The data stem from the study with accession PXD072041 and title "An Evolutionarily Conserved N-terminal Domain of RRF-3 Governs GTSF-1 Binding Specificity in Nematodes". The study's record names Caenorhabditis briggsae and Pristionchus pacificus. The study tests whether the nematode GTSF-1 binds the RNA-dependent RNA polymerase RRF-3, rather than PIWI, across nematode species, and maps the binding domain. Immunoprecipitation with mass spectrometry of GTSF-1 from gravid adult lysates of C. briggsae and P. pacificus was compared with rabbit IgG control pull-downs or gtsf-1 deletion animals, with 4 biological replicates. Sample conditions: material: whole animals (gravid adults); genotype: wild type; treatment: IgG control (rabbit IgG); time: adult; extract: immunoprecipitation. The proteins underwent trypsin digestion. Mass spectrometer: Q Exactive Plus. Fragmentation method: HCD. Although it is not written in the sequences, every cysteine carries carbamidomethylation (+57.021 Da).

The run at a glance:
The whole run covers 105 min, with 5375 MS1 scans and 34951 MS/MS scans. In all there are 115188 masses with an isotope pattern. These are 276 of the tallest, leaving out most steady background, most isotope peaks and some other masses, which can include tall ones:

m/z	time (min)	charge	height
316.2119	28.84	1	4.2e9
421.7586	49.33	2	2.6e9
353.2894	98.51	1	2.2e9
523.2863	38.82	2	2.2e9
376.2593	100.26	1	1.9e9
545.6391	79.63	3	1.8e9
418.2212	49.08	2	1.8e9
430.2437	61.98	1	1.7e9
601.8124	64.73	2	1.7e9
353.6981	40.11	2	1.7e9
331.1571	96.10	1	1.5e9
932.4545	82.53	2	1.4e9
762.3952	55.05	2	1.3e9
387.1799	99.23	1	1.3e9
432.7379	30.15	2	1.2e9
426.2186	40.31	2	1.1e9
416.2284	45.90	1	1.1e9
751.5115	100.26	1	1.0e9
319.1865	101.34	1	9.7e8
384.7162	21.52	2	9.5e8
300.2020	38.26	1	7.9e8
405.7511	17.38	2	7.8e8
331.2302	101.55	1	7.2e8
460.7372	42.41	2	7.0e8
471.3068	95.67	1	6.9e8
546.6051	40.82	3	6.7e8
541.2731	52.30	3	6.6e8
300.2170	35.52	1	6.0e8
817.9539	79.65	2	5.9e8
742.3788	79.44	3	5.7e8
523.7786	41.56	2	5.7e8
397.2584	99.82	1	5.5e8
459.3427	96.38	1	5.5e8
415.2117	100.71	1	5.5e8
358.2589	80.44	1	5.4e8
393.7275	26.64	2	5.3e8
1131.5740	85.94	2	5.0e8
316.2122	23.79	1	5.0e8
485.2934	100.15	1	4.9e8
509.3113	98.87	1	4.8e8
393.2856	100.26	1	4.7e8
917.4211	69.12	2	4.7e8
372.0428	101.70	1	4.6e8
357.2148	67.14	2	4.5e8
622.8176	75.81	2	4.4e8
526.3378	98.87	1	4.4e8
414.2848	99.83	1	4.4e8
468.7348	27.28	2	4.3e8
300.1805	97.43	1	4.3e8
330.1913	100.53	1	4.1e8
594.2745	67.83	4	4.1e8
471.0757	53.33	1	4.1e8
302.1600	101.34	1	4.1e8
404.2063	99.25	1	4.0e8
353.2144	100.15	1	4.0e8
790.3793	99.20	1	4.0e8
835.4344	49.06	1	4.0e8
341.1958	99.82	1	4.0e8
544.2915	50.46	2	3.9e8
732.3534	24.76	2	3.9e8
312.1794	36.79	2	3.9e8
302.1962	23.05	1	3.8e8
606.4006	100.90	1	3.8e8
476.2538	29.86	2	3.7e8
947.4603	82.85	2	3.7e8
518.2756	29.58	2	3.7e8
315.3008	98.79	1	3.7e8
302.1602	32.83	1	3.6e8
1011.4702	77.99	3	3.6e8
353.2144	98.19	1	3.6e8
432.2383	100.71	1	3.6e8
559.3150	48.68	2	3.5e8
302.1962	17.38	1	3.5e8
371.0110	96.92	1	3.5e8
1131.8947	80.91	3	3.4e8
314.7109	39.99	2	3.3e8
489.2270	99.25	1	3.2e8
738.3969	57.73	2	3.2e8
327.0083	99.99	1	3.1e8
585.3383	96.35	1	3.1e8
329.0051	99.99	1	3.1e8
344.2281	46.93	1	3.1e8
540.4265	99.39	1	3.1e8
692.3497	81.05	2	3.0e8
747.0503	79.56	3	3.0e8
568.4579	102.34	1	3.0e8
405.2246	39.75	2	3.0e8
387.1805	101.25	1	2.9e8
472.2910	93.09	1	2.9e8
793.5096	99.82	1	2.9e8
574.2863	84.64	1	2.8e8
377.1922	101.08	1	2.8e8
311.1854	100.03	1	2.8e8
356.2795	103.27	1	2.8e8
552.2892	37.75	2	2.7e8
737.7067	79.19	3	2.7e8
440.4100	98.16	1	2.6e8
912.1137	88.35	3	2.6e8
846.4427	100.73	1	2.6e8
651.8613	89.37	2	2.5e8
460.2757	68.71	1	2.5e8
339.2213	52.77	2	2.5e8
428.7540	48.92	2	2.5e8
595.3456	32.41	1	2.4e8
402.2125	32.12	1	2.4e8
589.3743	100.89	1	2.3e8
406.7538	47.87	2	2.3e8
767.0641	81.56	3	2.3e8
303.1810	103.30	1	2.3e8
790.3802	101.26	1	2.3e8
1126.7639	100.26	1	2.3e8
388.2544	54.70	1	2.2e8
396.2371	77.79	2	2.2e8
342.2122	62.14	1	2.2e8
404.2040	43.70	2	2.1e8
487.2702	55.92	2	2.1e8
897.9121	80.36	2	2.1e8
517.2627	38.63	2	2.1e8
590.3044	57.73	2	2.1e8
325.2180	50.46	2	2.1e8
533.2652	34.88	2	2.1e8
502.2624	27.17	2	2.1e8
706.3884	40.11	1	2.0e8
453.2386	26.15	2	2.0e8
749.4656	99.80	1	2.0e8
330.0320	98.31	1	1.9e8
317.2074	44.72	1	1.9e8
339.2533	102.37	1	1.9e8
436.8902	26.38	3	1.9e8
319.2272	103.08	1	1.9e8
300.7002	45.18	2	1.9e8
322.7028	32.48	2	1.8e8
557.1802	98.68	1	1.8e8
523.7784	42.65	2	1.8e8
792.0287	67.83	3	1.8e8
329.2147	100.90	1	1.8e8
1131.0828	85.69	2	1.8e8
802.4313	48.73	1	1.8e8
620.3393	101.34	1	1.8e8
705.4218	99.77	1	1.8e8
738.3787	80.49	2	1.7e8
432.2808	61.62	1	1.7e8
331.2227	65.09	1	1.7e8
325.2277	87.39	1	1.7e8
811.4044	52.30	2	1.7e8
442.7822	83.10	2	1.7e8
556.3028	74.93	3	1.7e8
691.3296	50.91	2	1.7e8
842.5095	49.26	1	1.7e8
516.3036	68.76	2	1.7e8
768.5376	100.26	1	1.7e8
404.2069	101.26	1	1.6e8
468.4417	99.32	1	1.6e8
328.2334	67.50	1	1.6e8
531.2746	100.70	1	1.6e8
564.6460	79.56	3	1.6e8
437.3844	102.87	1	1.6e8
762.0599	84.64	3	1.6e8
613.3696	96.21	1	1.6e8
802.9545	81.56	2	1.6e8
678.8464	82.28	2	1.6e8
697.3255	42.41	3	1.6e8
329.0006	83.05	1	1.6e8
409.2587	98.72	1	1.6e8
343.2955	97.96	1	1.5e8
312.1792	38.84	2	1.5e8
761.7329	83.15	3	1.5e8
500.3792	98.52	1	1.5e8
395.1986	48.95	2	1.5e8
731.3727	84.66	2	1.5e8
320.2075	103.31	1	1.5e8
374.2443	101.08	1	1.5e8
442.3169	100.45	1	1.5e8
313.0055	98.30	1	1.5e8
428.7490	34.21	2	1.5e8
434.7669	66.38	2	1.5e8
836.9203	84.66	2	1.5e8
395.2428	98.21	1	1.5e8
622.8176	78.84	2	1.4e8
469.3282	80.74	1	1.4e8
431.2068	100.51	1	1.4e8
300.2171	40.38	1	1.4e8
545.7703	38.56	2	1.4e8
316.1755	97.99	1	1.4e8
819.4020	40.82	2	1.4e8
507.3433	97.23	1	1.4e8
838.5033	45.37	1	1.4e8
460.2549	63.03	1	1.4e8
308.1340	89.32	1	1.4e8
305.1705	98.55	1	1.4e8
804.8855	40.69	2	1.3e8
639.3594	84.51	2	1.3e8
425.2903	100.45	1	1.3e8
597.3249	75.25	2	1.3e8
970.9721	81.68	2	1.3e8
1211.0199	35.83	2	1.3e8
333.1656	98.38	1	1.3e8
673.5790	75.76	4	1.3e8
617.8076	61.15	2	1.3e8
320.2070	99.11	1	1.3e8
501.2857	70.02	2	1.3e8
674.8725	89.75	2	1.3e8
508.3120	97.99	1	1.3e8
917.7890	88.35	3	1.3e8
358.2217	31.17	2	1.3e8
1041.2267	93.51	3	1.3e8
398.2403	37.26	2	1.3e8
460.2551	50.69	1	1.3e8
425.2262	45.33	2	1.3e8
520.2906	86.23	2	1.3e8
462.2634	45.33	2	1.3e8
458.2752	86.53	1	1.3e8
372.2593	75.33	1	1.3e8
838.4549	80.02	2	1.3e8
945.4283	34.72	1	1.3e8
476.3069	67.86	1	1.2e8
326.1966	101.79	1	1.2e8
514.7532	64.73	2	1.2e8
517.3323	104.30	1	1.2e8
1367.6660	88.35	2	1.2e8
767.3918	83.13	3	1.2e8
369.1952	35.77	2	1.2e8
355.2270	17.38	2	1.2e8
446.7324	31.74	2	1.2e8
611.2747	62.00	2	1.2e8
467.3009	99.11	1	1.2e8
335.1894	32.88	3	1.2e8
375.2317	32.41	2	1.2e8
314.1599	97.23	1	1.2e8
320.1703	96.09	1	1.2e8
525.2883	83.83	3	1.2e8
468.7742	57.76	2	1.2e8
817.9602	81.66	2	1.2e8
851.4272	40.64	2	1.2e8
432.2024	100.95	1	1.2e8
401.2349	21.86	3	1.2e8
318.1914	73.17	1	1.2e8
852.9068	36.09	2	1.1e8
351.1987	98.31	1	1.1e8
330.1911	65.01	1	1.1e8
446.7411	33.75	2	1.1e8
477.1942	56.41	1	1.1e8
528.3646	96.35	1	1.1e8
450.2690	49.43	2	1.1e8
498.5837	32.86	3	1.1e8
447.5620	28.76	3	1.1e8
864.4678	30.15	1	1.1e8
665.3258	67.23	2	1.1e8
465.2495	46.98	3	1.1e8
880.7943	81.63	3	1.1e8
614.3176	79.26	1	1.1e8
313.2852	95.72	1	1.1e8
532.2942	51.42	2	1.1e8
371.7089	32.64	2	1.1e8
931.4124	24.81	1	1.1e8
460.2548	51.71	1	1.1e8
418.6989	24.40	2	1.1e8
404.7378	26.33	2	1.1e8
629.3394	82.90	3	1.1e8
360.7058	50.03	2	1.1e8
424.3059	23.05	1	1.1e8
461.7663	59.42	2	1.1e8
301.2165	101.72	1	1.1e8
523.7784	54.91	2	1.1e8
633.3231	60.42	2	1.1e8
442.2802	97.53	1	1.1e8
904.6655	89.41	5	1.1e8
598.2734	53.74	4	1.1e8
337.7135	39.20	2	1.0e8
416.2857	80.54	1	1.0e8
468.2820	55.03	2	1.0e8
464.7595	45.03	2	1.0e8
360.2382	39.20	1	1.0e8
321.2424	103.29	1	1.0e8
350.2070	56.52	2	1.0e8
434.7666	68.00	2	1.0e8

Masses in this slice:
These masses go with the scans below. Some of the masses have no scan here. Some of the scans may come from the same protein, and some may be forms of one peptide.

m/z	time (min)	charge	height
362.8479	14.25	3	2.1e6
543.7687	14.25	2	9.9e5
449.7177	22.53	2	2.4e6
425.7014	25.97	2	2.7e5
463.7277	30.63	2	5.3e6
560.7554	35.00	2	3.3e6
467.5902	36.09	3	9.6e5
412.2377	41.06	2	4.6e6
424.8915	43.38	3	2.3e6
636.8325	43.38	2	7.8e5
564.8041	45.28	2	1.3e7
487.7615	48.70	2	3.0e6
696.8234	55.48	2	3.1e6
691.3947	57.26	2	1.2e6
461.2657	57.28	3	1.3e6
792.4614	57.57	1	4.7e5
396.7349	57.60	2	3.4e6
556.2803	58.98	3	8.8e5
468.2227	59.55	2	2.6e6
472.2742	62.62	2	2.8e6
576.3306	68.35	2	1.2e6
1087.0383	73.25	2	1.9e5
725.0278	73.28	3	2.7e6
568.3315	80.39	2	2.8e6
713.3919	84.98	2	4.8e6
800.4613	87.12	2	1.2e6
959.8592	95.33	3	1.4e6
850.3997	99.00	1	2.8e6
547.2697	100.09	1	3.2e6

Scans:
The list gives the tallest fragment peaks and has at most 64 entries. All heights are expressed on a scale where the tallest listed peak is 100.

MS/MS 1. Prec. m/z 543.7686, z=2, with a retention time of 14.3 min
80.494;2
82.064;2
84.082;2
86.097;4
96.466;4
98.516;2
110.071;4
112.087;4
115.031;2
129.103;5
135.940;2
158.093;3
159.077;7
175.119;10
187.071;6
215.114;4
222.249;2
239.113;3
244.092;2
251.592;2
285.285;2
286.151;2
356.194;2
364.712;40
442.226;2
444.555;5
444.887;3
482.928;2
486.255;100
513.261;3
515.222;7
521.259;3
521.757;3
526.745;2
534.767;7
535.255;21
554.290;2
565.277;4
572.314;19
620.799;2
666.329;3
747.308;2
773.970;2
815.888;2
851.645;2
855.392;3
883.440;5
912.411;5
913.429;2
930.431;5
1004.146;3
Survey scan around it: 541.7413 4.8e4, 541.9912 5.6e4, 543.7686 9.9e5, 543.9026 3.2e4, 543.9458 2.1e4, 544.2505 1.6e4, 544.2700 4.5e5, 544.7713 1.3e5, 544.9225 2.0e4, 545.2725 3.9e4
Assignment: DAGDRPTAAGR - near certain
Source protein: Staphylococcal nuclease domain-containing protein 1 (WBGene00092442, A0A2A6B5U6, Pristionchus pacificus)
Ions assigned:
- 486.255: y10^2+
- 364.712: y7^2+
- 535.255: precursor-NH3^2+
- 572.314: y6
- 175.119: y1
- 515.222: b5
- 534.767: precursor-H2O^2+
- 159.077: a2
- 187.071: b2
- 912.411: b10
- 883.440: y9-NH3
- 112.087: R-NH3 immonium
- 215.114: y2-NH3
- 158.093: y1-NH3
- 855.392: b9
- 286.151: y3-NH3
- 442.226: y9-NH3^2+
- 244.092: b3
- 356.194: y7-NH3^2+

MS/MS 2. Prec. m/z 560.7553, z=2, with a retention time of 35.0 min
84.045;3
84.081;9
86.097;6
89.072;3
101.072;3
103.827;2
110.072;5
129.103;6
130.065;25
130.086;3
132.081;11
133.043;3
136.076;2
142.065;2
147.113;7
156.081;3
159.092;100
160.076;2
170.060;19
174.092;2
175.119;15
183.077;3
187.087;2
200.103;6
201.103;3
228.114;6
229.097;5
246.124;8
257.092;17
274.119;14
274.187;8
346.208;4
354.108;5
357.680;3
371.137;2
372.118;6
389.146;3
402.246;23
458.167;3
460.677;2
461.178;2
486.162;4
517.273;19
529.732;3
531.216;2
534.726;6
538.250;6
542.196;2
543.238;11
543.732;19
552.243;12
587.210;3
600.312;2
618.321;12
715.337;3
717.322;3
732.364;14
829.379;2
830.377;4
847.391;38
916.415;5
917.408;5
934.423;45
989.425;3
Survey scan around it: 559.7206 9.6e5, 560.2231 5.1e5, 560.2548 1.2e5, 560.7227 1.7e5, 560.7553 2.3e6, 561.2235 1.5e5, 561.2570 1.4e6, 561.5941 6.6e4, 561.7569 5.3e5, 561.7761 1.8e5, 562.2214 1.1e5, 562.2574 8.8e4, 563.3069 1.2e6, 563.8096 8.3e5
Assignment: WSDNTDGAVR - near certain
Source protein: Staphylococcal nuclease domain-containing protein 1 (WBGene00092442, A0A2A6B5U6, Pristionchus pacificus)
Ions assigned:
- 159.092: W immonium
- 934.423: y9
- 847.391: y8
- 402.246: y4
- 517.273: y5
- 175.119: y1
- 732.364: y7
- 274.119: b2
- 618.321: y6
- 552.243: precursor-NH3^2+
- 246.124: a2
- 274.187: y2
- 916.415: y9-H2O
- 486.162: b4-NH3
- 389.146: b3
- 587.210: b5-NH3
- 357.680: y7-H2O^2+
- 715.337: y7-NH3
- 371.137: b3-H2O
- 829.379: y8-H2O
- 600.312: y6-H2O

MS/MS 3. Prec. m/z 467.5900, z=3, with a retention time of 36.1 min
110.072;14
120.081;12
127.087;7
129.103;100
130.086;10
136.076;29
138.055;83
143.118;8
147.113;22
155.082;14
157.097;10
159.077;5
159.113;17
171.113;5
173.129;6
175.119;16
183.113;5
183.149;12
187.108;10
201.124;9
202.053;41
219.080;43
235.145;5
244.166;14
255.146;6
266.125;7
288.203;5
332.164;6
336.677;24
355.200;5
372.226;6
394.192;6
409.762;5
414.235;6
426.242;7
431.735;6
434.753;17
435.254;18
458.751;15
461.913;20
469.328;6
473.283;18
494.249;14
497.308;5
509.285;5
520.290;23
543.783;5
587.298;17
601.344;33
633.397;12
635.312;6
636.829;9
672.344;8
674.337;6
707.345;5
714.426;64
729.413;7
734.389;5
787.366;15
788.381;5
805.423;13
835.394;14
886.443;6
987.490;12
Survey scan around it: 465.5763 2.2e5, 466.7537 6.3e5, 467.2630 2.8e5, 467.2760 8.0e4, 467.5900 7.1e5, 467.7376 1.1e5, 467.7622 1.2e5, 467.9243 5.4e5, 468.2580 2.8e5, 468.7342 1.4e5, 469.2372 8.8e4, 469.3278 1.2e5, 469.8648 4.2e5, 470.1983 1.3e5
Assignment: KVSVTVDYHQPK - near certain
Source protein: Staphylococcal nuclease domain-containing protein 1 (WBGene00092442, A0A2A6B5U6, Pristionchus pacificus)
Ions assigned:
- 129.103: y1-H2O
- 136.076: Y immonium
- 336.677: y5^2+
- 147.113: y1
- 461.913: precursor-NH3^3+
- 587.298: y10^2+
- 787.366: y6
- 244.166: y2
- 494.249: y8^2+
- 110.072: H immonium
- 987.490: y8
- 130.086: y1-NH3
- 636.829: y11^2+
- 672.344: y5
- 729.413: b7
- 255.146: y4^2+
- 372.226: y3
- 886.443: y7
- 394.192: y6^2+
- 509.285: y4
- 543.783: y9^2+
- 497.308: b5-H2O
- 355.200: y3-NH3

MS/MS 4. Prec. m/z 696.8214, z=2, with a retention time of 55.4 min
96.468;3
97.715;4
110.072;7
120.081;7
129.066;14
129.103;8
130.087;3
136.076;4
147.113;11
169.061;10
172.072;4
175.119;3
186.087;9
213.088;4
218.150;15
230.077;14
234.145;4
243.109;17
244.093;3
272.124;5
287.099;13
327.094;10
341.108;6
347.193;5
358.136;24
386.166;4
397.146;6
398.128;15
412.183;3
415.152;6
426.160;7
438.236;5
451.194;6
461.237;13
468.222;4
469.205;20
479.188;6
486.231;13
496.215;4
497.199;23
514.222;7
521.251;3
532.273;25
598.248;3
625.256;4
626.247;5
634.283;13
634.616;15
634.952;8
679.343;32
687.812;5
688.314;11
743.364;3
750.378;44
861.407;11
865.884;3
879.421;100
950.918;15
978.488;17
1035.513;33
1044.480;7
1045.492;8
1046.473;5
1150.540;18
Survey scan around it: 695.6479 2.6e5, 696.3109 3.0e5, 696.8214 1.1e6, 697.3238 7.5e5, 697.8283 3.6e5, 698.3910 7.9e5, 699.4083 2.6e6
Assignment: AGNDGVEAFANEAK - near certain
Source protein: Staphylococcal nuclease domain-containing protein 1 (WBGene00092442, A0A2A6B5U6, Pristionchus pacificus)
Ions assigned:
- 879.421: y8
- 750.378: y7
- 1035.513: y10
- 679.343: y6
- 532.273: y5
- 358.136: b4
- 497.199: b6-NH3
- 1150.540: y11
- 243.109: b3
- 978.488: y9
- 218.150: y2
- 398.128: b5-NH3
- 230.077: int ND
- 129.066: b2
- 287.099: int GND
- 461.237: y4
- 486.231: a6
- 861.407: y8-H2O
- 147.113: y1
- 688.314: precursor-NH3^2+
- 186.087: int AN
- 129.103: y1-H2O
- 120.081: F immonium
- 514.222: b6
- 341.108: b4-NH3
- 397.146: b5-H2O
- 687.812: precursor-H2O^2+
- 626.247: b7-NH3
- 272.124: int DGV
- 347.193: y3
- 172.072: int GN
- 625.256: b7-H2O
- 386.166: int NDGV
- 496.215: b6-H2O
- 130.087: y1-NH3
- 244.093: int NE

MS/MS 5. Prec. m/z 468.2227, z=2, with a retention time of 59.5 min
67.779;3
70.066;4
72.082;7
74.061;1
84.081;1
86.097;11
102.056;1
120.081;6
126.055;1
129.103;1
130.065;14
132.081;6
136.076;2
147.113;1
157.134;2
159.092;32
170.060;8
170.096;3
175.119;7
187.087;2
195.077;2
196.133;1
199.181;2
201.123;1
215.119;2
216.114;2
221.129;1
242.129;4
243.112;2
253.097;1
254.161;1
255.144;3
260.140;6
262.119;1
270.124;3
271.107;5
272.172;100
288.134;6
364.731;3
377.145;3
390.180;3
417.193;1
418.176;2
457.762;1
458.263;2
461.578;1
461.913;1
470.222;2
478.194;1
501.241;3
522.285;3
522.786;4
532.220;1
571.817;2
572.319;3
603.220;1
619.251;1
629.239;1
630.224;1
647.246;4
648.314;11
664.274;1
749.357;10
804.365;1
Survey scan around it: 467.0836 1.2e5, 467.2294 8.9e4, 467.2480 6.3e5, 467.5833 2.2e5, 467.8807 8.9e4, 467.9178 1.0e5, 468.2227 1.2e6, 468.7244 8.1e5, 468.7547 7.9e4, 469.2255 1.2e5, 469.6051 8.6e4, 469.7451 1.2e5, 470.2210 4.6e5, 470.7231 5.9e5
Assignment: WTFNDPR - near certain
Source protein: Staphylococcal nuclease domain-containing protein 1 (WBGene00092442, A0A2A6B5U6, Pristionchus pacificus)
Ions assigned:
- 272.172: y2
- 159.092: W immonium
- 648.314: y5
- 749.357: y6
- 175.119: y1
- 120.081: F immonium
- 288.134: b2
- 260.140: a2
- 70.066: P immonium
- 647.246: b5-NH3
- 270.124: b2-H2O
- 377.145: int FND
- 255.144: y2-NH3
- 501.241: y4
- 478.194: int TFND
- 532.220: b4-NH3
- 262.119: int FN
- 664.274: b5
- 74.061: T immonium
- 417.193: b3-H2O
- 254.161: y2-H2O

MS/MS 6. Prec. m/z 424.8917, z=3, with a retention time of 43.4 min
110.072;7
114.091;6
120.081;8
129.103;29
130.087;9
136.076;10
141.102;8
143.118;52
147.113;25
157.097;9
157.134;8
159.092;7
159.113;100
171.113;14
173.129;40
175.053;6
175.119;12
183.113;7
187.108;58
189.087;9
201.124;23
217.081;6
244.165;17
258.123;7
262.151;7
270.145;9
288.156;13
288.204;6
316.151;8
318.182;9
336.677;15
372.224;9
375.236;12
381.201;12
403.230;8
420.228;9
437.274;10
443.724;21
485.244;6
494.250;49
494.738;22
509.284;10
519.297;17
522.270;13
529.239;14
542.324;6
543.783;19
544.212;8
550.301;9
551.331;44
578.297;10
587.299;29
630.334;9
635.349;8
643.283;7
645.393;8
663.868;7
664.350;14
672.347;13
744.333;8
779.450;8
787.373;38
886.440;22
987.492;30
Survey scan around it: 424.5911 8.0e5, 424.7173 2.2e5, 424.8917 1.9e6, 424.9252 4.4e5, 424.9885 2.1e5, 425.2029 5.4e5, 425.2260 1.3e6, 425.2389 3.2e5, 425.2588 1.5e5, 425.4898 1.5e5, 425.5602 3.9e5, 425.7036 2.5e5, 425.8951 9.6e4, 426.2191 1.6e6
Compared with scan 3, this peptide measures about 128.09 Da lighter. Recurring here: that scan's y5, y5^2+, y6, y7, y8, y8^2+, y9^2+ and y10^2+.
Assignment: VSVTVDYHQPK - near certain
Source protein: Staphylococcal nuclease domain-containing protein 1 (WBGene00092442, A0A2A6B5U6, Pristionchus pacificus)
Ions assigned:
- 159.113: a2
- 187.108: b2
- 494.250: y8^2+
- 173.129: int VT-CO
- 787.373: y6
- 987.492: y8
- 129.103: y1-H2O
- 587.299: y10^2+
- 147.113: y1
- 201.124: int VT
- 886.440: y7
- 443.724: y7^2+
- 543.783: y9^2+
- 244.165: y2
- 336.677: y5^2+
- 288.156: int SVT
- 672.347: y5
- 509.284: y4
- 136.076: Y immonium
- 578.297: y10-H2O^2+
- 372.224: y3
- 270.145: int SVT-H2O
- 130.087: y1-NH3
- 544.212: int DYHQ
- 316.151: int TVD
- 183.113: int VT-H2O
- 110.072: H immonium
- 485.244: y8-H2O^2+

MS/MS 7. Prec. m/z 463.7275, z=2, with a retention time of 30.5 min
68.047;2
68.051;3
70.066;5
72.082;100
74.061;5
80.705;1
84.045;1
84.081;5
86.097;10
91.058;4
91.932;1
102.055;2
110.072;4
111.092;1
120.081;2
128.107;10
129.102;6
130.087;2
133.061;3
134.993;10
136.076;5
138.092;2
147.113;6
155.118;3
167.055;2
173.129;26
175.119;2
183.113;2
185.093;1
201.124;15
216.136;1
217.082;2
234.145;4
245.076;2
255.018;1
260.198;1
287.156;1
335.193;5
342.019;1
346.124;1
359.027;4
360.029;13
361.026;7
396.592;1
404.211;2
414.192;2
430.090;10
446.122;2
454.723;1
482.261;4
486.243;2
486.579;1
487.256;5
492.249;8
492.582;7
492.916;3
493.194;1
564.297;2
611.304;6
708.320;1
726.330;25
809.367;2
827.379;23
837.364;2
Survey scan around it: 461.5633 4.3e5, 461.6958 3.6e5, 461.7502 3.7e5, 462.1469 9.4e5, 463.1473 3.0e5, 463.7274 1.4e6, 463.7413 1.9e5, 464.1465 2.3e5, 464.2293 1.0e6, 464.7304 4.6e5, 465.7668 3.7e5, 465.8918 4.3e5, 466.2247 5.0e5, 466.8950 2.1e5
Assignment: VTDEFTSK - near certain
Source protein: Staphylococcal nuclease domain-containing protein 1 (WBGene00092442, A0A2A6B5U6, Pristionchus pacificus)
Ions assigned:
- 72.082: V immonium
- 173.129: a2
- 726.330: y6
- 827.379: y7
- 201.124: b2
- 129.102: y1-H2O
- 147.113: y1
- 611.304: y5
- 335.193: y3
- 84.081: K-NH3 immonium
- 74.061: T immonium
- 234.145: y2
- 482.261: y4
- 102.055: E immonium
- 130.087: y1-NH3
- 245.076: int DE
- 183.113: b2-H2O
- 414.192: y7^2+
- 217.082: int TD
- 120.081: F immonium
- 809.367: y7-H2O
- 454.723: precursor-H2O^2+
- 346.124: int TDE
- 84.045: E-H2O immonium
- 493.194: int TDEF
- 216.136: y2-H2O
- 708.320: y6-H2O

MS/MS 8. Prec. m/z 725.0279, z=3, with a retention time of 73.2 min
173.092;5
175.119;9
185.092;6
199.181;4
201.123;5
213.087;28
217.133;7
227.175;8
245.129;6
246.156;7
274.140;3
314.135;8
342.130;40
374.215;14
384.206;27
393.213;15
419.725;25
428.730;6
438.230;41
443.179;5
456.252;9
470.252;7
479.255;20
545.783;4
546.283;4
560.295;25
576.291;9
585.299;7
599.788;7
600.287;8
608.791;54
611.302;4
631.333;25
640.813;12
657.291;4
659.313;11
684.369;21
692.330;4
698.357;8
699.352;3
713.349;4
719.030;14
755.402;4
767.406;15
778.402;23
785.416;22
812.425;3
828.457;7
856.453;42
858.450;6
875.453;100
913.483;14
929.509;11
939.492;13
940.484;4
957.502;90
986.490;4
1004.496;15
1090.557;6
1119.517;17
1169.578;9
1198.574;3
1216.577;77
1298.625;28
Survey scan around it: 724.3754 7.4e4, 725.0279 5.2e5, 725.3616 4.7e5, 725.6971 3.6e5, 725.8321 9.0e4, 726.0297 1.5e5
Assignment: RPTETVTATPDEPFAWQAR - near certain
Source protein: Staphylococcal nuclease domain-containing protein 1 (WBGene00092442, A0A2A6B5U6, Pristionchus pacificus)
Ions assigned:
- 875.453: y7
- 957.502: b9
- 1216.577: y10
- 608.791: y10^2+
- 856.453: b8
- 438.230: y7^2+
- 342.130: int PDE
- 213.087: int PD
- 1298.625: b12
- 384.206: b7-H2O^2+
- 560.295: y4
- 419.725: b8-H2O^2+
- 631.333: y5
- 778.402: y6
- 785.416: b7
- 684.369: b6
- 479.255: b9^2+
- 1119.517: y9
- 767.406: b7-H2O
- 1004.496: y8
- 393.213: b7^2+
- 719.030: precursor-H2O^3+
- 374.215: y3
- 939.492: b9-H2O
- 640.813: b12-H2O^2+
- 929.509: a9
- 659.313: y11^2+
- 1169.578: b11
- 175.119: y1
- 576.291: b11-H2O^2+
- 314.135: int TPD
- 600.287: y10-H2O^2+ isotope
- 599.788: y10-H2O^2+
- 470.252: b9-H2O^2+
- 217.133: int PF-CO
- 246.156: y2
- 828.457: a8
- 585.299: b5
- 185.092: int PD-CO
- 428.730: b8^2+
- 245.129: int PF
- 443.179: int TPDE
- 201.123: int TV
- 173.092: int TA
- 657.291: int PDEPFA
- 986.490: y8-H2O
- 1198.574: y10-H2O
- 274.140: int TAT

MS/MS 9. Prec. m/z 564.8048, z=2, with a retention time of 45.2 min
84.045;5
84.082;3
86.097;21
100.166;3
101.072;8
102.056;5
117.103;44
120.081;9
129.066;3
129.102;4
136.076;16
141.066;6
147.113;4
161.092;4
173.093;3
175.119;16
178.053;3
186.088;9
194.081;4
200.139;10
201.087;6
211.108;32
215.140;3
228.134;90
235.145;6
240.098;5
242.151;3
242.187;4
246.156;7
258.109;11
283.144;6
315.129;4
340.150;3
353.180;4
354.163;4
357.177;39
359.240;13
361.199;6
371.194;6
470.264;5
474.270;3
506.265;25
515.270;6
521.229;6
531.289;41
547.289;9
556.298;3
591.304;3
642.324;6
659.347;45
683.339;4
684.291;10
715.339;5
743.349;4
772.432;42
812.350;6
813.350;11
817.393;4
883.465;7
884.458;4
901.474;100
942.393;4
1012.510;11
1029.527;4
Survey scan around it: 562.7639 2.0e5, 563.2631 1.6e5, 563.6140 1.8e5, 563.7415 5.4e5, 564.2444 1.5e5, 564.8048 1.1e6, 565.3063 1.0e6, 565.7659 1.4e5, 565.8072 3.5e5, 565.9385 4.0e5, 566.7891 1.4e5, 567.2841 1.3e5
Assignment: VQELQGDLAR - near certain
Source protein: Staphylococcal nuclease domain-containing protein 1 (WBGene00092442, A0A2A6B5U6, Pristionchus pacificus)
Ions assigned:
- 901.474: y8
- 228.134: b2
- 659.347: y6
- 772.432: y7
- 531.289: y5
- 357.177: b3
- 211.108: b2-NH3
- 506.265: y9-H2O^2+
- 86.097: L/I immonium
- 175.119: y1
- 359.240: y3
- 258.109: int QE
- 1012.510: y9-NH3
- 200.139: a2
- 186.088: int QG
- 101.072: Q immonium
- 246.156: y2
- 515.270: y9^2+
- 642.324: y6-NH3
- 371.194: int QEL
- 470.264: b4
- 102.056: E immonium
- 84.045: E-H2O immonium
- 240.098: int QE-H2O
- 353.180: int QEL-H2O
- 1029.527: y9
- 340.150: b3-NH3
- 474.270: y4
- 242.151: int LQ

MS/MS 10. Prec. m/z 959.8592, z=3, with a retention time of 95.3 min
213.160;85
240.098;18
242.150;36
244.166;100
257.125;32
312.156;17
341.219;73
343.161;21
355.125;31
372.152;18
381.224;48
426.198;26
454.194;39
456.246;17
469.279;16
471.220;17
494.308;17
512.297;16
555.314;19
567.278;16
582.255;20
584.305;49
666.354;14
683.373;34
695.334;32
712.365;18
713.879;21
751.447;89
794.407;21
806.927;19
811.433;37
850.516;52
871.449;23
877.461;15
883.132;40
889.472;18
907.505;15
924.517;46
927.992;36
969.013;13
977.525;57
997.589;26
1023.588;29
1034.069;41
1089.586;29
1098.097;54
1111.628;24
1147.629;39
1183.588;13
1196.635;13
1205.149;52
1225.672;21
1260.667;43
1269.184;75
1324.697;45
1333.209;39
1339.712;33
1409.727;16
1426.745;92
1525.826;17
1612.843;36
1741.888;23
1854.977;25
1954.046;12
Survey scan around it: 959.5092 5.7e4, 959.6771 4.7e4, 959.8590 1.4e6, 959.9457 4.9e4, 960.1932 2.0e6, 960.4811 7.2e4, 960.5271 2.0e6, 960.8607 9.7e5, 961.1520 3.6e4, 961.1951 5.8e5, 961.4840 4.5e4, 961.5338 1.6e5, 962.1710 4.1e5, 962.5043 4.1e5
Assignment: VLQQDVQIVLESVSNNNFVGSILHPK - near certain
Source protein: Staphylococcal nuclease domain-containing protein 1 (WBGene00092442, A0A2A6B5U6, Pristionchus pacificus)
Ions assigned:
- 244.166: y2
- 1426.745: y13
- 751.447: y7
- 213.160: b2
- 1269.184: y23^2+
- 341.219: b3
- 977.525: y18^2+
- 1098.097: y20^2+
- 1205.149: y22^2+
- 850.516: y8
- 584.305: b5
- 381.224: y3
- 924.517: b8
- 1324.697: y24-NH3^2+
- 1260.667: y23-NH3^2+
- 1034.069: y19^2+
- 1147.629: y21^2+
- 1333.209: y24^2+
- 811.433: b7
- 242.150: int LQ
- 1612.843: y15
- 927.992: y17^2+
- 683.373: b6
- 1339.712: y12
- 257.125: int QQ
- 1023.588: b9
- 1089.586: y20-NH3^2+
- 997.589: y9
- 1854.977: y17
- 1111.628: y10
- 871.449: y16^2+
- 1741.888: y16
- 343.161: int QDV
- 794.407: b7-NH3
- 713.879: y13^2+
- 1225.672: y11
- 806.927: y15^2+
- 372.152: int QQD
- 494.308: y4
- 1525.826: y14
- 456.246: int DVQI
- 471.220: int QQDV
- 469.279: b4
- 1409.727: y13-NH3
- 567.278: b5-NH3
- 969.013: y18-NH3^2+
- 1196.635: y22-NH3^2+
- 1954.046: y18

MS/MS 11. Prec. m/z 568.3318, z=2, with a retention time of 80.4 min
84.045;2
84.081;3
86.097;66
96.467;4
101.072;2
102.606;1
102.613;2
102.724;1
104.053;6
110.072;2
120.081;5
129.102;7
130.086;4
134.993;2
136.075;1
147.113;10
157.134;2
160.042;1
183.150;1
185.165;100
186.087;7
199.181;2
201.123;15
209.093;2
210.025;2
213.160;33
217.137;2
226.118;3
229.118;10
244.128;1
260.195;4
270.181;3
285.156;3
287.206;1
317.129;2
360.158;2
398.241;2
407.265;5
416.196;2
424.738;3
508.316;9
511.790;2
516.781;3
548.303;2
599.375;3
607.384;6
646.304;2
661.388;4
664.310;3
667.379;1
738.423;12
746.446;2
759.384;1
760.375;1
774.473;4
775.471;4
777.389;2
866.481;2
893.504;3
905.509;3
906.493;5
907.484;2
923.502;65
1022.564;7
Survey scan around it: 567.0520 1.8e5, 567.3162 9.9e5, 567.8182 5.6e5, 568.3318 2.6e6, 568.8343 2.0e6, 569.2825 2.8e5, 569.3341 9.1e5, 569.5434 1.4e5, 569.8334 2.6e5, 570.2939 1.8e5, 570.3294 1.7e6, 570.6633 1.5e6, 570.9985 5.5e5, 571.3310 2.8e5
Assignment: LVGQMVTFIK - near certain
Source protein: Staphylococcal nuclease domain-containing protein 1 (WBGene00092442, A0A2A6B5U6, Pristionchus pacificus)
Ions assigned:
- 185.165: a2
- 86.097: L/I immonium
- 923.502: y8
- 213.160: b2
- 201.123: int VT
- 738.423: y6
- 147.113: y1
- 508.316: y4
- 1022.564: y9
- 129.102: y1-H2O
- 186.087: int GQ
- 607.384: y5
- 104.053: M immonium
- 407.265: y3
- 120.081: F immonium
- 130.086: y1-NH3
- 260.195: y2
- 270.181: b3
- 285.156: int VGQ
- 84.081: K-NH3 immonium
- 424.738: y7-H2O^2+
- 101.072: Q immonium
- 317.129: int GQM
- 866.481: y7
- 398.241: b4
- 416.196: int VGQM
- 84.045: Q-NH3 immonium
- 511.790: y9^2+

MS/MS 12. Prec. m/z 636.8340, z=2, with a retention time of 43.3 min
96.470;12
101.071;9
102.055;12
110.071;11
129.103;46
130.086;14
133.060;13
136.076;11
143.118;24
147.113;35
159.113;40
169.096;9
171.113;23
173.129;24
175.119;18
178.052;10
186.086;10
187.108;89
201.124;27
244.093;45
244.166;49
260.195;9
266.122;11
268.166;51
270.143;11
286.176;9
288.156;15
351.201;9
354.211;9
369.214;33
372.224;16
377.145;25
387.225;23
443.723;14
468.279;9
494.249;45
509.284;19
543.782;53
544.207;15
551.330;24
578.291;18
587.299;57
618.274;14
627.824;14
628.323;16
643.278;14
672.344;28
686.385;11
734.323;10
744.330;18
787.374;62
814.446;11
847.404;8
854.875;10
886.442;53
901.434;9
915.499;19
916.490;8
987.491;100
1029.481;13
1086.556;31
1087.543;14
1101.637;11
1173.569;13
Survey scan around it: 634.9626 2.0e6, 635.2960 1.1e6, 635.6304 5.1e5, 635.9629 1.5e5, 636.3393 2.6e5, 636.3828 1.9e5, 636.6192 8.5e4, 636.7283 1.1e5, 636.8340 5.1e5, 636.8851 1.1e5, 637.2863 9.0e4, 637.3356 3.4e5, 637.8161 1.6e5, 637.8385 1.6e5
Same neutral mass as scan 6, at another charge and at about the same time. Recurring here: that scan's y5, y6, y7, y7^2+, y8, y8^2+, y9^2+ and y10^2+.
Assignment: VSVTVDYHQPK - near certain
Source protein: Staphylococcal nuclease domain-containing protein 1 (WBGene00092442, A0A2A6B5U6, Pristionchus pacificus)
Ions assigned:
- 987.491: y8
- 187.108: b2
- 787.374: y6
- 587.299: y10^2+
- 543.782: y9^2+
- 886.442: y7
- 268.166: b3-H2O
- 244.166: y2
- 129.103: y1-H2O
- 494.249: y8^2+
- 159.113: a2
- 147.113: y1
- 369.214: b4-H2O
- 1086.556: y9
- 672.344: y5
- 201.124: int VT
- 173.129: int VT-CO
- 387.225: b4
- 509.284: y4
- 578.291: y10-H2O^2+
- 628.323: precursor-NH3^2+
- 372.224: y3
- 288.156: int SVT
- 130.086: y1-NH3
- 627.824: precursor-H2O^2+
- 443.723: y7^2+
- 136.076: Y immonium
- 270.143: int SVT-H2O
- 110.071: H immonium
- 101.071: Q immonium
- 169.096: b2-H2O
- 468.279: b5-H2O
- 286.176: b3
- 354.211: y3-H2O
- 901.434: b8

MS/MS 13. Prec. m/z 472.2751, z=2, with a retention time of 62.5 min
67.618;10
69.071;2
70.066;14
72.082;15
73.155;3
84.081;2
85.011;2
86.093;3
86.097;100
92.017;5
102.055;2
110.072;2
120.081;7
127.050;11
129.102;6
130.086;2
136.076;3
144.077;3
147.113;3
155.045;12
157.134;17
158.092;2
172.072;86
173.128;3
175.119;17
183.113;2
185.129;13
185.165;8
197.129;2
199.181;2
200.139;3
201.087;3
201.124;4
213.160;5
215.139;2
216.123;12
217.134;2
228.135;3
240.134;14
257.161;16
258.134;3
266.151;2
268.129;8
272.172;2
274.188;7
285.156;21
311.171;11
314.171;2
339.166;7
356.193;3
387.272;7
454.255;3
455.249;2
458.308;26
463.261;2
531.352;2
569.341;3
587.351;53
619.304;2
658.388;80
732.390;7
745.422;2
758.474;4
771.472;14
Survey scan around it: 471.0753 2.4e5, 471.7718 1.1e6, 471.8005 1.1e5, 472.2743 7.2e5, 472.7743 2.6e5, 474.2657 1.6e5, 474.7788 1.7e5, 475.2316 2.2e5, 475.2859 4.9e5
Assignment: GNIAEALVR selected as M+1 - near certain
Source protein: Staphylococcal nuclease domain-containing protein 1 (WBGene00092442, A0A2A6B5U6, Pristionchus pacificus)
Ions assigned:
- 86.097: L/I immonium
- 172.072: b2
- 658.388: y6
- 587.351: y5
- 458.308: y4
- 285.156: b3
- 175.119: y1
- 157.134: int IA-CO
- 257.161: a3
- 72.082: V immonium
- 771.472: y7
- 185.129: int IA
- 155.045: b2-NH3
- 185.165: int LV-CO
- 268.129: b3-NH3
- 387.272: y3
- 339.166: b4-NH3
- 274.188: y2
- 213.160: int LV
- 228.135: int NI
- 356.193: b4
- 144.077: a2
- 201.087: int AE
- 569.341: y5-H2O
- 200.139: int NI-CO
- 463.261: precursor-NH3^2+
- 102.055: E immonium
- 314.171: int IAE
- 158.092: y1-NH3

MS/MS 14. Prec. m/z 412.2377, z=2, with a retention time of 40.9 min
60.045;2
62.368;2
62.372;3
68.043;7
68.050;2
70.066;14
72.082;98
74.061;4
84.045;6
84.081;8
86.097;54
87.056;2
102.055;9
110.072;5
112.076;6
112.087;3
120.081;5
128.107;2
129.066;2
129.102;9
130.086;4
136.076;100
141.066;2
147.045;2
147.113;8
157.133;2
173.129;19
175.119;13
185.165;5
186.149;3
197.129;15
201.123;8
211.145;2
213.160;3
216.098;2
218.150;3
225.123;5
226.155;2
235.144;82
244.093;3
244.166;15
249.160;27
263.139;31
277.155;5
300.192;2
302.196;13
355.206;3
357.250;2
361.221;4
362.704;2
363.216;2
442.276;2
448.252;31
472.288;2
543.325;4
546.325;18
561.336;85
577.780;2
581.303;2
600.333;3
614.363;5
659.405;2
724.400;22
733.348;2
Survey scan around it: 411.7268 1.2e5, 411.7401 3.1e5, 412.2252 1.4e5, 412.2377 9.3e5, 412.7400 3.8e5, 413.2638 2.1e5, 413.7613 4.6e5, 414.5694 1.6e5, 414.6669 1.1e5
Assignment: VYLSSVR - very likely
Source protein: Staphylococcal nuclease domain-containing protein 1 (WBGene00092442, A0A2A6B5U6, Pristionchus pacificus)
Ions assigned:
- 136.076: Y immonium
- 72.082: V immonium
- 561.336: y5
- 235.144: a2
- 86.097: L/I immonium
- 448.252: y4
- 263.139: b2
- 249.160: int YL-CO
- 724.400: y6
- 173.129: int LS-CO
- 175.119: y1
- 201.123: int LS
- 277.155: int YL
- 361.221: y3
- 543.325: y5-H2O
- 112.087: R-NH3 immonium
- 60.045: S immonium
- 362.704: y6^2+

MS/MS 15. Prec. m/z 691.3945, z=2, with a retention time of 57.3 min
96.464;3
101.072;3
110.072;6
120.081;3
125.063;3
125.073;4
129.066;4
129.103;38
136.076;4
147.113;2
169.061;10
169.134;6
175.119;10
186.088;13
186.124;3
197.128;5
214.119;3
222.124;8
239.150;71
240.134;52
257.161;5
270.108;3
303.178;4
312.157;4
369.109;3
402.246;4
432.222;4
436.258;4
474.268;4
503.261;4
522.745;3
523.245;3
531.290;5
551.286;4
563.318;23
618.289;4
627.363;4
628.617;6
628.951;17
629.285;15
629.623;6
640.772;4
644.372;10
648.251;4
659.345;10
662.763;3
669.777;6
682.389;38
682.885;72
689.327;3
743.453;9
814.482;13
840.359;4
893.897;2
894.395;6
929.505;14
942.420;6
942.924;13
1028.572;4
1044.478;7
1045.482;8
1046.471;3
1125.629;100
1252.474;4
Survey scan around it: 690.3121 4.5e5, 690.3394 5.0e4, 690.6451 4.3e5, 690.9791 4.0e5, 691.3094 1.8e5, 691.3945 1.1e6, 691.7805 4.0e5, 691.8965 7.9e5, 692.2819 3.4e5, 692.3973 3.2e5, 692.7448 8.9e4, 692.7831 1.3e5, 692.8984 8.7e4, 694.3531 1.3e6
Assignment: QKPVDAVIEQVR - near certain
Source protein: Staphylococcal nuclease domain-containing protein 1 (WBGene00092442, A0A2A6B5U6, Pristionchus pacificus)
Ions assigned:
- 1125.629: y10
- 682.885: precursor-NH3^2+
- 239.150: b2-H2O
- 240.134: b2-NH3
- 682.389: precursor-H2O^2+
- 563.318: y10^2+
- 929.505: y8
- 814.482: y7
- 644.372: y5
- 175.119: y1
- 169.134: int PV-CO
- 531.290: y4
- 257.161: b2
- 197.128: int PV
- 627.363: y11^2+
- 436.258: b4-NH3
- 312.157: int PVD
- 551.286: b5-NH3
- 1028.572: y9
- 402.246: y3
- 101.072: a1

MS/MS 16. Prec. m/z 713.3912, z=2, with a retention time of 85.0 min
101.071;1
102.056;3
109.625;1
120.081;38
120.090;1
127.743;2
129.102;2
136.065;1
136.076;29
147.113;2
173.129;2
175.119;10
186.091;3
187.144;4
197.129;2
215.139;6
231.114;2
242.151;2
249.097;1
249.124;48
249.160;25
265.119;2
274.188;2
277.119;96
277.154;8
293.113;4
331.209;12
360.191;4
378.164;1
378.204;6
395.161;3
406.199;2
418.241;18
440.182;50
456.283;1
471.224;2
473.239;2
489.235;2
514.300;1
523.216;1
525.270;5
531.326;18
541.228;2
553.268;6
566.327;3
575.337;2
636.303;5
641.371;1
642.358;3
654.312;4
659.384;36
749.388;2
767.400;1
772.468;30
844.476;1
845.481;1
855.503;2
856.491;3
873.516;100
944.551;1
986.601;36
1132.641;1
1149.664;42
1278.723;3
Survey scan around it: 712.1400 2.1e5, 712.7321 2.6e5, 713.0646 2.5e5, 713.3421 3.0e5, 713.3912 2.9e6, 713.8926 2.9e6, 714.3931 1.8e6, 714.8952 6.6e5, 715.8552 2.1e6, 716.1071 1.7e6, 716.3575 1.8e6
Assignment: FEYITLQLSGVR - near certain
Source protein: Staphylococcal nuclease domain-containing protein 1 (WBGene00092442, A0A2A6B5U6, Pristionchus pacificus)
Ions assigned:
- 873.516: y8
- 277.119: b2
- 440.182: b3
- 249.124: a2
- 1149.664: y10
- 120.081: F immonium
- 986.601: y9
- 659.384: y6
- 772.468: y7
- 136.076: Y immonium
- 249.160: int YI-CO
- 418.241: y4
- 531.326: y5
- 331.209: y3
- 175.119: y1
- 277.154: int YI
- 378.204: int YIT
- 553.268: b4
- 215.139: int IT
- 636.303: b5-H2O
- 525.270: a4
- 360.191: int YIT-H2O
- 654.312: b5
- 293.113: int EY
- 187.144: int IT-CO
- 856.491: y8-NH3
- 566.327: y10-H2O^2+
- 642.358: y6-NH3
- 102.056: E immonium
- 749.388: b6-H2O
- 265.119: int EY-CO
- 274.188: y2
- 575.337: y10^2+
- 855.503: y8-H2O
- 406.199: int EYI
- 197.129: int IT-H2O
- 242.151: int LQ
- 1132.641: y10-NH3
- 456.283: int ITLQ
- 514.300: y5-NH3
- 101.071: Q immonium
- 767.400: b6
- 641.371: y6-H2O

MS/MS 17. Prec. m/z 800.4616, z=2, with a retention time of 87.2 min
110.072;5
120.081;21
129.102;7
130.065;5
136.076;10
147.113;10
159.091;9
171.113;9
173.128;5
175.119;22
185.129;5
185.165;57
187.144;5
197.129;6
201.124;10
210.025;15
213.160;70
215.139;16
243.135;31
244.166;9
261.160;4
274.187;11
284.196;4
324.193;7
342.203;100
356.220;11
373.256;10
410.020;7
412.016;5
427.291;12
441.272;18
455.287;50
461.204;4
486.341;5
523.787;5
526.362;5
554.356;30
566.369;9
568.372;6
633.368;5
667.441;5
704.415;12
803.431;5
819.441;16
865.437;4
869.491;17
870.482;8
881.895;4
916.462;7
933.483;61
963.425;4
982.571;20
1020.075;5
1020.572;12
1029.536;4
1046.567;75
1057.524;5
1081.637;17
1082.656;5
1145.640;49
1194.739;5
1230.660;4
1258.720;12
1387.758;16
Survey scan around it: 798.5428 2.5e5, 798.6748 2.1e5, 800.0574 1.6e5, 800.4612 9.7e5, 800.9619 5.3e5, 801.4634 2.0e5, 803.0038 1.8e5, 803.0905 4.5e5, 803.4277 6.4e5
Assignment: VIEIVLNDAM[+15.9949]IVVR - near certain
Source protein: Staphylococcal nuclease domain-containing protein 1 (WBGene00092442, A0A2A6B5U6, Pristionchus pacificus)
Ions assigned:
- 342.203: b3
- 1046.567: y9
- 213.160: b2
- 933.483: y8
- 185.165: a2
- 455.287: b4
- 1145.640: y10
- 243.135: int IE
- 554.356: b5
- 175.119: y1
- 982.571: y9-CH4SO
- 869.491: y8-CH4SO
- 1081.637: y10-CH4SO
- 819.441: y7
- 215.139: int IE-CO
- 1387.758: y12
- 427.291: a4
- 1258.720: y11
- 704.415: y6
- 356.220: int IEI
- 274.187: y2
- 373.256: y3
- 916.462: y8-NH3
- 324.193: b3-H2O
- 486.341: y4
- 667.441: b6
- 526.362: a5
- 523.787: y9^2+
- 1029.536: y9-NH3

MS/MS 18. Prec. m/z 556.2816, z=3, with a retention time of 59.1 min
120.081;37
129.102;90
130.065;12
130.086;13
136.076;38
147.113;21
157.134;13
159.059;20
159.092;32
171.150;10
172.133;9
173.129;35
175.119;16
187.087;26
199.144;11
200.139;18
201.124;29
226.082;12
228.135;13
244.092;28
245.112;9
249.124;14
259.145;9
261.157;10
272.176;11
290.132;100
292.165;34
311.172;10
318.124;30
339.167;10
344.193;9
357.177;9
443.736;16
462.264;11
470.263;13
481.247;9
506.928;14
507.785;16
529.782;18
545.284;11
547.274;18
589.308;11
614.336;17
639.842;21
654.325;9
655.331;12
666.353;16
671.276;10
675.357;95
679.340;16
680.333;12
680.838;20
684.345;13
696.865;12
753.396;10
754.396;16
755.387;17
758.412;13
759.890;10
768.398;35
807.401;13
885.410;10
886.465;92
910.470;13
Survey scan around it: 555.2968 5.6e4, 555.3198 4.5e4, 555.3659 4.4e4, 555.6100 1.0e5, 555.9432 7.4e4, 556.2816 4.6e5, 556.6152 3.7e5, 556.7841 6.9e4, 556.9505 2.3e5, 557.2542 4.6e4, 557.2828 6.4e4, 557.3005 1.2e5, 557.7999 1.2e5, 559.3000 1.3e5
Assignment: MWATYKPSAGNLAEK - near certain
Source protein: Staphylococcal nuclease domain-containing protein 1 (WBGene00092442, A0A2A6B5U6, Pristionchus pacificus)
Ions assigned:
- 290.132: a2
- 675.357: y13^2+
- 886.465: y9
- 129.102: y1-H2O
- 136.076: Y immonium
- 768.398: y14^2+
- 292.165: int YK
- 159.092: W immonium
- 147.113: y1
- 639.842: y12^2+
- 200.139: int NL-CO
- 666.353: y13-H2O^2+
- 507.785: y10^2+
- 443.736: y9^2+
- 130.086: y1-NH3
- 228.135: int NL
- 759.890: y14-NH3^2+

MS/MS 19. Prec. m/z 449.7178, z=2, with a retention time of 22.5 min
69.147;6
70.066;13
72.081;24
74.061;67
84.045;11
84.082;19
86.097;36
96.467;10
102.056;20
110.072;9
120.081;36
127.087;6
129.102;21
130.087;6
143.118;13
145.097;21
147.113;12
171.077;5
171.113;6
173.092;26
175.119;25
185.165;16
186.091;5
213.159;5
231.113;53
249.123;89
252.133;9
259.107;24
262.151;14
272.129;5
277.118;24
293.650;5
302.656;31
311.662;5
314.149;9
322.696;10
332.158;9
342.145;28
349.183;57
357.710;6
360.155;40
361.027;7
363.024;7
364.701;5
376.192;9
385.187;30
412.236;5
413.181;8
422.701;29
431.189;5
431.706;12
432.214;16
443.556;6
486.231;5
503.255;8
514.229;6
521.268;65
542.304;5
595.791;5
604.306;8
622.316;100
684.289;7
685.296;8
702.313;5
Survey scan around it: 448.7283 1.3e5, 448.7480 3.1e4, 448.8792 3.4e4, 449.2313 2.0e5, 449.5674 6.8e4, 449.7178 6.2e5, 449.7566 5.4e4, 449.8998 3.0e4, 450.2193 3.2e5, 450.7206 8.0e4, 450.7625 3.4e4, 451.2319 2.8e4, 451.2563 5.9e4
Assignment: EFTATSSR - likely
Source protein: Staphylococcal nuclease domain-containing protein 1 (WBGene00092442, A0A2A6B5U6, Pristionchus pacificus), if the peptide is right
Ions assigned:
- 622.316: y6
- 249.123: a2
- 74.061: T immonium
- 521.268: y5
- 349.183: y3
- 360.155: b3-H2O
- 120.081: F immonium
- 302.656: y6-H2O^2+
- 173.092: int TA
- 175.119: y1
- 259.107: b2-H2O
- 277.118: b2
- 145.097: int TA-CO
- 102.056: a1
- 262.151: y2
- 84.045: E-H2O immonium
- 252.133: y5-H2O^2+
- 332.158: y3-NH3
- 376.192: y7-H2O^2+
- 604.306: y6-H2O
- 503.255: y5-H2O
- 311.662: y6^2+
- 431.189: b4-H2O

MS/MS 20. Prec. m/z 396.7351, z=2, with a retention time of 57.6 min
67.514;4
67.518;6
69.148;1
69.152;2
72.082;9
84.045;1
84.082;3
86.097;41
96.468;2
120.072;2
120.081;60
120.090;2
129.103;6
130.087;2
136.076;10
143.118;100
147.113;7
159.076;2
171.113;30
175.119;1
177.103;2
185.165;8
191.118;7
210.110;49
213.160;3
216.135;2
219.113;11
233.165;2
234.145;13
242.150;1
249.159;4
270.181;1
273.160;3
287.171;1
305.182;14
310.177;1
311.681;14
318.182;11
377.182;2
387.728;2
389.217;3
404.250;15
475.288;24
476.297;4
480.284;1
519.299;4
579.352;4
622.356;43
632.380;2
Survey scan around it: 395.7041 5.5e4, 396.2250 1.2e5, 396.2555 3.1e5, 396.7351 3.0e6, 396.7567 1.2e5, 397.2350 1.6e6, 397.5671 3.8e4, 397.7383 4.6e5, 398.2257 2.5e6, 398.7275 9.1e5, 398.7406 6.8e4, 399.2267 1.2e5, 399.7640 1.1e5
Assignment: GLFAVASK - near certain
Source protein: Staphylococcal nuclease domain-containing protein 1 (WBGene00092442, A0A2A6B5U6, Pristionchus pacificus)
Ions assigned:
- 143.118: a2
- 120.081: F immonium
- 622.356: y6
- 86.097: L/I immonium
- 171.113: b2
- 475.288: y5
- 404.250: y4
- 311.681: y6^2+
- 305.182: y3
- 234.145: y2
- 219.113: int FA
- 318.182: b3
- 72.082: V immonium
- 191.118: int FA-CO
- 147.113: y1
- 129.103: y1-H2O
- 389.217: b4
- 84.082: K-NH3 immonium
- 130.087: y1-NH3
- 216.135: y2-H2O
- 387.728: precursor-H2O^2+
- 159.076: int AS
- 287.171: y3-H2O
- 242.150: int AVA

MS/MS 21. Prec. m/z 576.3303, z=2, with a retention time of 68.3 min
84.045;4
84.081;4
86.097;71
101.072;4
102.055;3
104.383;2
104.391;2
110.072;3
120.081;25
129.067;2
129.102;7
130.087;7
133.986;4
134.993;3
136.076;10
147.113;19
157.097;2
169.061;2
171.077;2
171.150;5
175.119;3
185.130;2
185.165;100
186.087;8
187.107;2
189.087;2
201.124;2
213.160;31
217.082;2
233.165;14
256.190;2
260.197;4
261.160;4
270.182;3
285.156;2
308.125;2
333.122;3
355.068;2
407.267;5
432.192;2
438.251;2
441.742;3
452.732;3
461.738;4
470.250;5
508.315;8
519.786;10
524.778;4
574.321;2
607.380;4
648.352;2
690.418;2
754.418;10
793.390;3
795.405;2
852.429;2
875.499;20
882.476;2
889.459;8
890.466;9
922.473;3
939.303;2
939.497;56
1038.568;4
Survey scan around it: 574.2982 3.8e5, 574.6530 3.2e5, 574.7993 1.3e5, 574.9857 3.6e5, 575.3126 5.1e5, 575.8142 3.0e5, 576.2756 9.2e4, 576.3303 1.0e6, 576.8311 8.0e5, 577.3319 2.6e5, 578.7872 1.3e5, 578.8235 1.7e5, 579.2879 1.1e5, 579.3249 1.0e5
Relative to scan 11, this peptide measures about 16.00 Da heavier. Recurring here: scan 11's b2, b3, y1, y2, y3, y4 and y5. Moved by the same mass, divided by the ion's charge: scan 11's y6 to 754.418, y7 to 882.476, y8 to 939.497, y9 to 1038.568, y9^2+ to 519.786.
Assignment: LVGQM[+15.9949]VTFIK - near certain
Source protein: Staphylococcal nuclease domain-containing protein 1 (WBGene00092442, A0A2A6B5U6, Pristionchus pacificus)
Ions assigned:
- 185.165: a2
- 86.097: L/I immonium
- 939.497: y8
- 213.160: b2
- 120.081: F immonium
- 875.499: y8-CH4SO
- 147.113: y1
- 233.165: int FI-CO
- 754.418: y6
- 519.786: y9^2+
- 508.315: y4
- 186.087: int GQ
- 129.102: y1-H2O
- 130.087: y1-NH3
- 407.267: y3
- 470.250: y8^2+
- 84.081: K-NH3 immonium
- 260.197: y2
- 261.160: int FI
- 1038.568: y9
- 101.072: Q immonium
- 607.380: y5
- 84.045: Q-NH3 immonium
- 461.738: y8-NH3^2+
- 922.473: y8-NH3
- 441.742: y7^2+
- 270.182: b3
- 333.122: int GQM[+15.9949]
- 690.418: y6-CH4SO
- 201.124: int VT
- 882.476: y7
- 438.251: y8-CH4SO^2+
- 285.156: int VGQ
- 432.192: int VGQM[+15.9949]
- 157.097: int VG

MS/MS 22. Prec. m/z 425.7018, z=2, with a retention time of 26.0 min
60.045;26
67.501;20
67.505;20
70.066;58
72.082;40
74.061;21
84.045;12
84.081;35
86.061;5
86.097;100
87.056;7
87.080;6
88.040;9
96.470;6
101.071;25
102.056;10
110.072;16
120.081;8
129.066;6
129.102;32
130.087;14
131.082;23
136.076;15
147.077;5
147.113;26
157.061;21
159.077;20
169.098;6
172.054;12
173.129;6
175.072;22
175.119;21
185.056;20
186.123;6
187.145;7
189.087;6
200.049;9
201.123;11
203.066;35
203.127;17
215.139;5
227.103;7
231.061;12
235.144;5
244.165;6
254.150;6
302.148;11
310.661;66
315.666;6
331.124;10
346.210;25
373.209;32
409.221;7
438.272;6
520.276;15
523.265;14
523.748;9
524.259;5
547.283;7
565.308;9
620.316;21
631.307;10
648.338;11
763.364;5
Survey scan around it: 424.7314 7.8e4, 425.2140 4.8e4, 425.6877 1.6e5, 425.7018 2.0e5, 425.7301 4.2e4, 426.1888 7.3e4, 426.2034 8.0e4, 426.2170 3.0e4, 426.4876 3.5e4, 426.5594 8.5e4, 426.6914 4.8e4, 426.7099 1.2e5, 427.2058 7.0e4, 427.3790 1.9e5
Assignment: SDQFPEK - near certain
Source protein: Staphylococcal nuclease domain-containing protein 1 (WBGene00092442, A0A2A6B5U6, Pristionchus pacificus)
Ions assigned:
- 70.066: P immonium
- 203.066: b2
- 84.081: K-NH3 immonium
- 373.209: y3
- 129.102: y1-H2O
- 147.113: y1
- 60.045: a1
- 101.071: Q immonium
- 175.072: a2
- 185.056: b2-H2O
- 520.276: y4
- 130.087: y1-NH3
- 84.045: E-H2O immonium
- 648.338: y5
- 102.056: E immonium
- 331.124: b3
- 631.307: y5-NH3
- 88.040: D immonium
- 120.081: F immonium
- 315.666: y5-H2O^2+
- 763.364: y6

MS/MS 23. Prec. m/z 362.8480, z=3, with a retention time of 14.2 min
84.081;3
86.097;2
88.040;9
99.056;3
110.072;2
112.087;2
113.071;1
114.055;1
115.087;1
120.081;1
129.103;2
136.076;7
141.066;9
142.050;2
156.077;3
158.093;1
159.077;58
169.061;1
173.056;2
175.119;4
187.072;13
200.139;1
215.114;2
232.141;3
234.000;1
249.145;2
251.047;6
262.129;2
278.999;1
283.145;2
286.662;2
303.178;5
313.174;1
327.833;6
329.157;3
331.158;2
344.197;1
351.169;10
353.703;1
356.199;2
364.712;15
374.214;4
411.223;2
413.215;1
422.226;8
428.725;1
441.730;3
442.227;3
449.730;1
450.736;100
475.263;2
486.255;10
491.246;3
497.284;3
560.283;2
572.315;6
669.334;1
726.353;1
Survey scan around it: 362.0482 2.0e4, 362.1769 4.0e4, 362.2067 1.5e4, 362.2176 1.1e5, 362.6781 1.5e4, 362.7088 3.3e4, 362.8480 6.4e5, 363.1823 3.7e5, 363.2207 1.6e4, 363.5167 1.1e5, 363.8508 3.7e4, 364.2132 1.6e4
The same neutral mass as scan 1, at another charge and at about the same time. Shared peaks include scan 1's b2, y1, y6, y7^2+ and y10^2+.
Assignment: DAGDRPTAAGR - near certain
Source protein: Staphylococcal nuclease domain-containing protein 1 (WBGene00092442, A0A2A6B5U6, Pristionchus pacificus)
Ions assigned:
- 450.736: y9^2+
- 159.077: a2
- 364.712: y7^2+
- 187.072: b2
- 486.255: y10^2+
- 88.040: a1
- 422.226: y8^2+
- 572.315: y6
- 303.178: y3
- 374.214: y4
- 175.119: y1
- 329.157: int GDR
- 442.227: y9-NH3^2+
- 232.141: y2
- 441.730: y9-H2O^2+
- 112.087: R-NH3 immonium
- 286.662: y6^2+
- 173.056: int GD
- 475.263: y5
- 215.114: y2-NH3
- 356.199: y7-NH3^2+
- 158.093: y1-NH3
- 169.061: b2-H2O

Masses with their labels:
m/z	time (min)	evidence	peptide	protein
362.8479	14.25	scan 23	DAGDRPTAAGR	Staphylococcal nuclease domain-containing protein 1 (A0A2A6B5U6)
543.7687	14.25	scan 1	DAGDRPTAAGR	Staphylococcal nuclease domain-containing protein 1 (A0A2A6B5U6)
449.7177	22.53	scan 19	EFTATSSR (uncertain)	Staphylococcal nuclease domain-containing protein 1 (A0A2A6B5U6), if the peptide is right
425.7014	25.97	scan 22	SDQFPEK	Staphylococcal nuclease domain-containing protein 1 (A0A2A6B5U6)
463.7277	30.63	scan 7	VTDEFTSK	Staphylococcal nuclease domain-containing protein 1 (A0A2A6B5U6)
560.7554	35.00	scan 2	WSDNTDGAVR	Staphylococcal nuclease domain-containing protein 1 (A0A2A6B5U6)
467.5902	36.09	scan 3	KVSVTVDYHQPK	Staphylococcal nuclease domain-containing protein 1 (A0A2A6B5U6)
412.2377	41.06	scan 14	VYLSSVR	Staphylococcal nuclease domain-containing protein 1 (A0A2A6B5U6)
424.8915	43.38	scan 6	VSVTVDYHQPK	Staphylococcal nuclease domain-containing protein 1 (A0A2A6B5U6)
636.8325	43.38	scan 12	VSVTVDYHQPK	Staphylococcal nuclease domain-containing protein 1 (A0A2A6B5U6)
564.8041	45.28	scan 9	VQELQGDLAR	Staphylococcal nuclease domain-containing protein 1 (A0A2A6B5U6)
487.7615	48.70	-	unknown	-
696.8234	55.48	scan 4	AGNDGVEAFANEAK	Staphylococcal nuclease domain-containing protein 1 (A0A2A6B5U6)
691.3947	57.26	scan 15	QKPVDAVIEQVR	Staphylococcal nuclease domain-containing protein 1 (A0A2A6B5U6)
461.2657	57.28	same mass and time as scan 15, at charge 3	QKPVDAVIEQVR	Staphylococcal nuclease domain-containing protein 1 (A0A2A6B5U6)
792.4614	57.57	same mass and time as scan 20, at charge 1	GLFAVASK	Staphylococcal nuclease domain-containing protein 1 (A0A2A6B5U6)
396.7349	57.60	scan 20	GLFAVASK	Staphylococcal nuclease domain-containing protein 1 (A0A2A6B5U6)
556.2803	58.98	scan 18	MWATYKPSAGNLAEK	Staphylococcal nuclease domain-containing protein 1 (A0A2A6B5U6)
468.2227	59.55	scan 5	WTFNDPR	Staphylococcal nuclease domain-containing protein 1 (A0A2A6B5U6)
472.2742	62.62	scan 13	GNIAEALVR selected as M+1	Staphylococcal nuclease domain-containing protein 1 (A0A2A6B5U6)
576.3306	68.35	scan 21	LVGQM[+15.9949]VTFIK	Staphylococcal nuclease domain-containing protein 1 (A0A2A6B5U6)
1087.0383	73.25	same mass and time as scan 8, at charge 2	RPTETVTATPDEPFAWQAR	Staphylococcal nuclease domain-containing protein 1 (A0A2A6B5U6)
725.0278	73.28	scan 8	RPTETVTATPDEPFAWQAR	Staphylococcal nuclease domain-containing protein 1 (A0A2A6B5U6)
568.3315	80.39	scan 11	LVGQMVTFIK	Staphylococcal nuclease domain-containing protein 1 (A0A2A6B5U6)
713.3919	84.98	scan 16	FEYITLQLSGVR	Staphylococcal nuclease domain-containing protein 1 (A0A2A6B5U6)
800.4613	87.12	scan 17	VIEIVLNDAM[+15.9949]IVVR	Staphylococcal nuclease domain-containing protein 1 (A0A2A6B5U6)
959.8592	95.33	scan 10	VLQQDVQIVLESVSNNNFVGSILHPK	Staphylococcal nuclease domain-containing protein 1 (A0A2A6B5U6)
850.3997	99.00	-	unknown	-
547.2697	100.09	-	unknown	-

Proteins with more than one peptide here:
- Scans 1, 2, 3, 4, 5, 6, 7, 8, 9, 10, 11, 12, 13, 14, 15, 16, 17, 18, 20, 21, 22 and 23: 19 peptides of Staphylococcal nuclease domain-containing protein 1 (WBGene00092442, A0A2A6B5U6, Pristionchus pacificus). These scans cover residues 585-603, 610-619, 662-669, 685-694, 698-704, 712-723, 736-747, 753-766, 773-807, 842-856, 863-876, 884-890, 894-904, 930-948, 1002-1009 and 1018-1027 of its 1430 residues. Scan 19 may belong here too.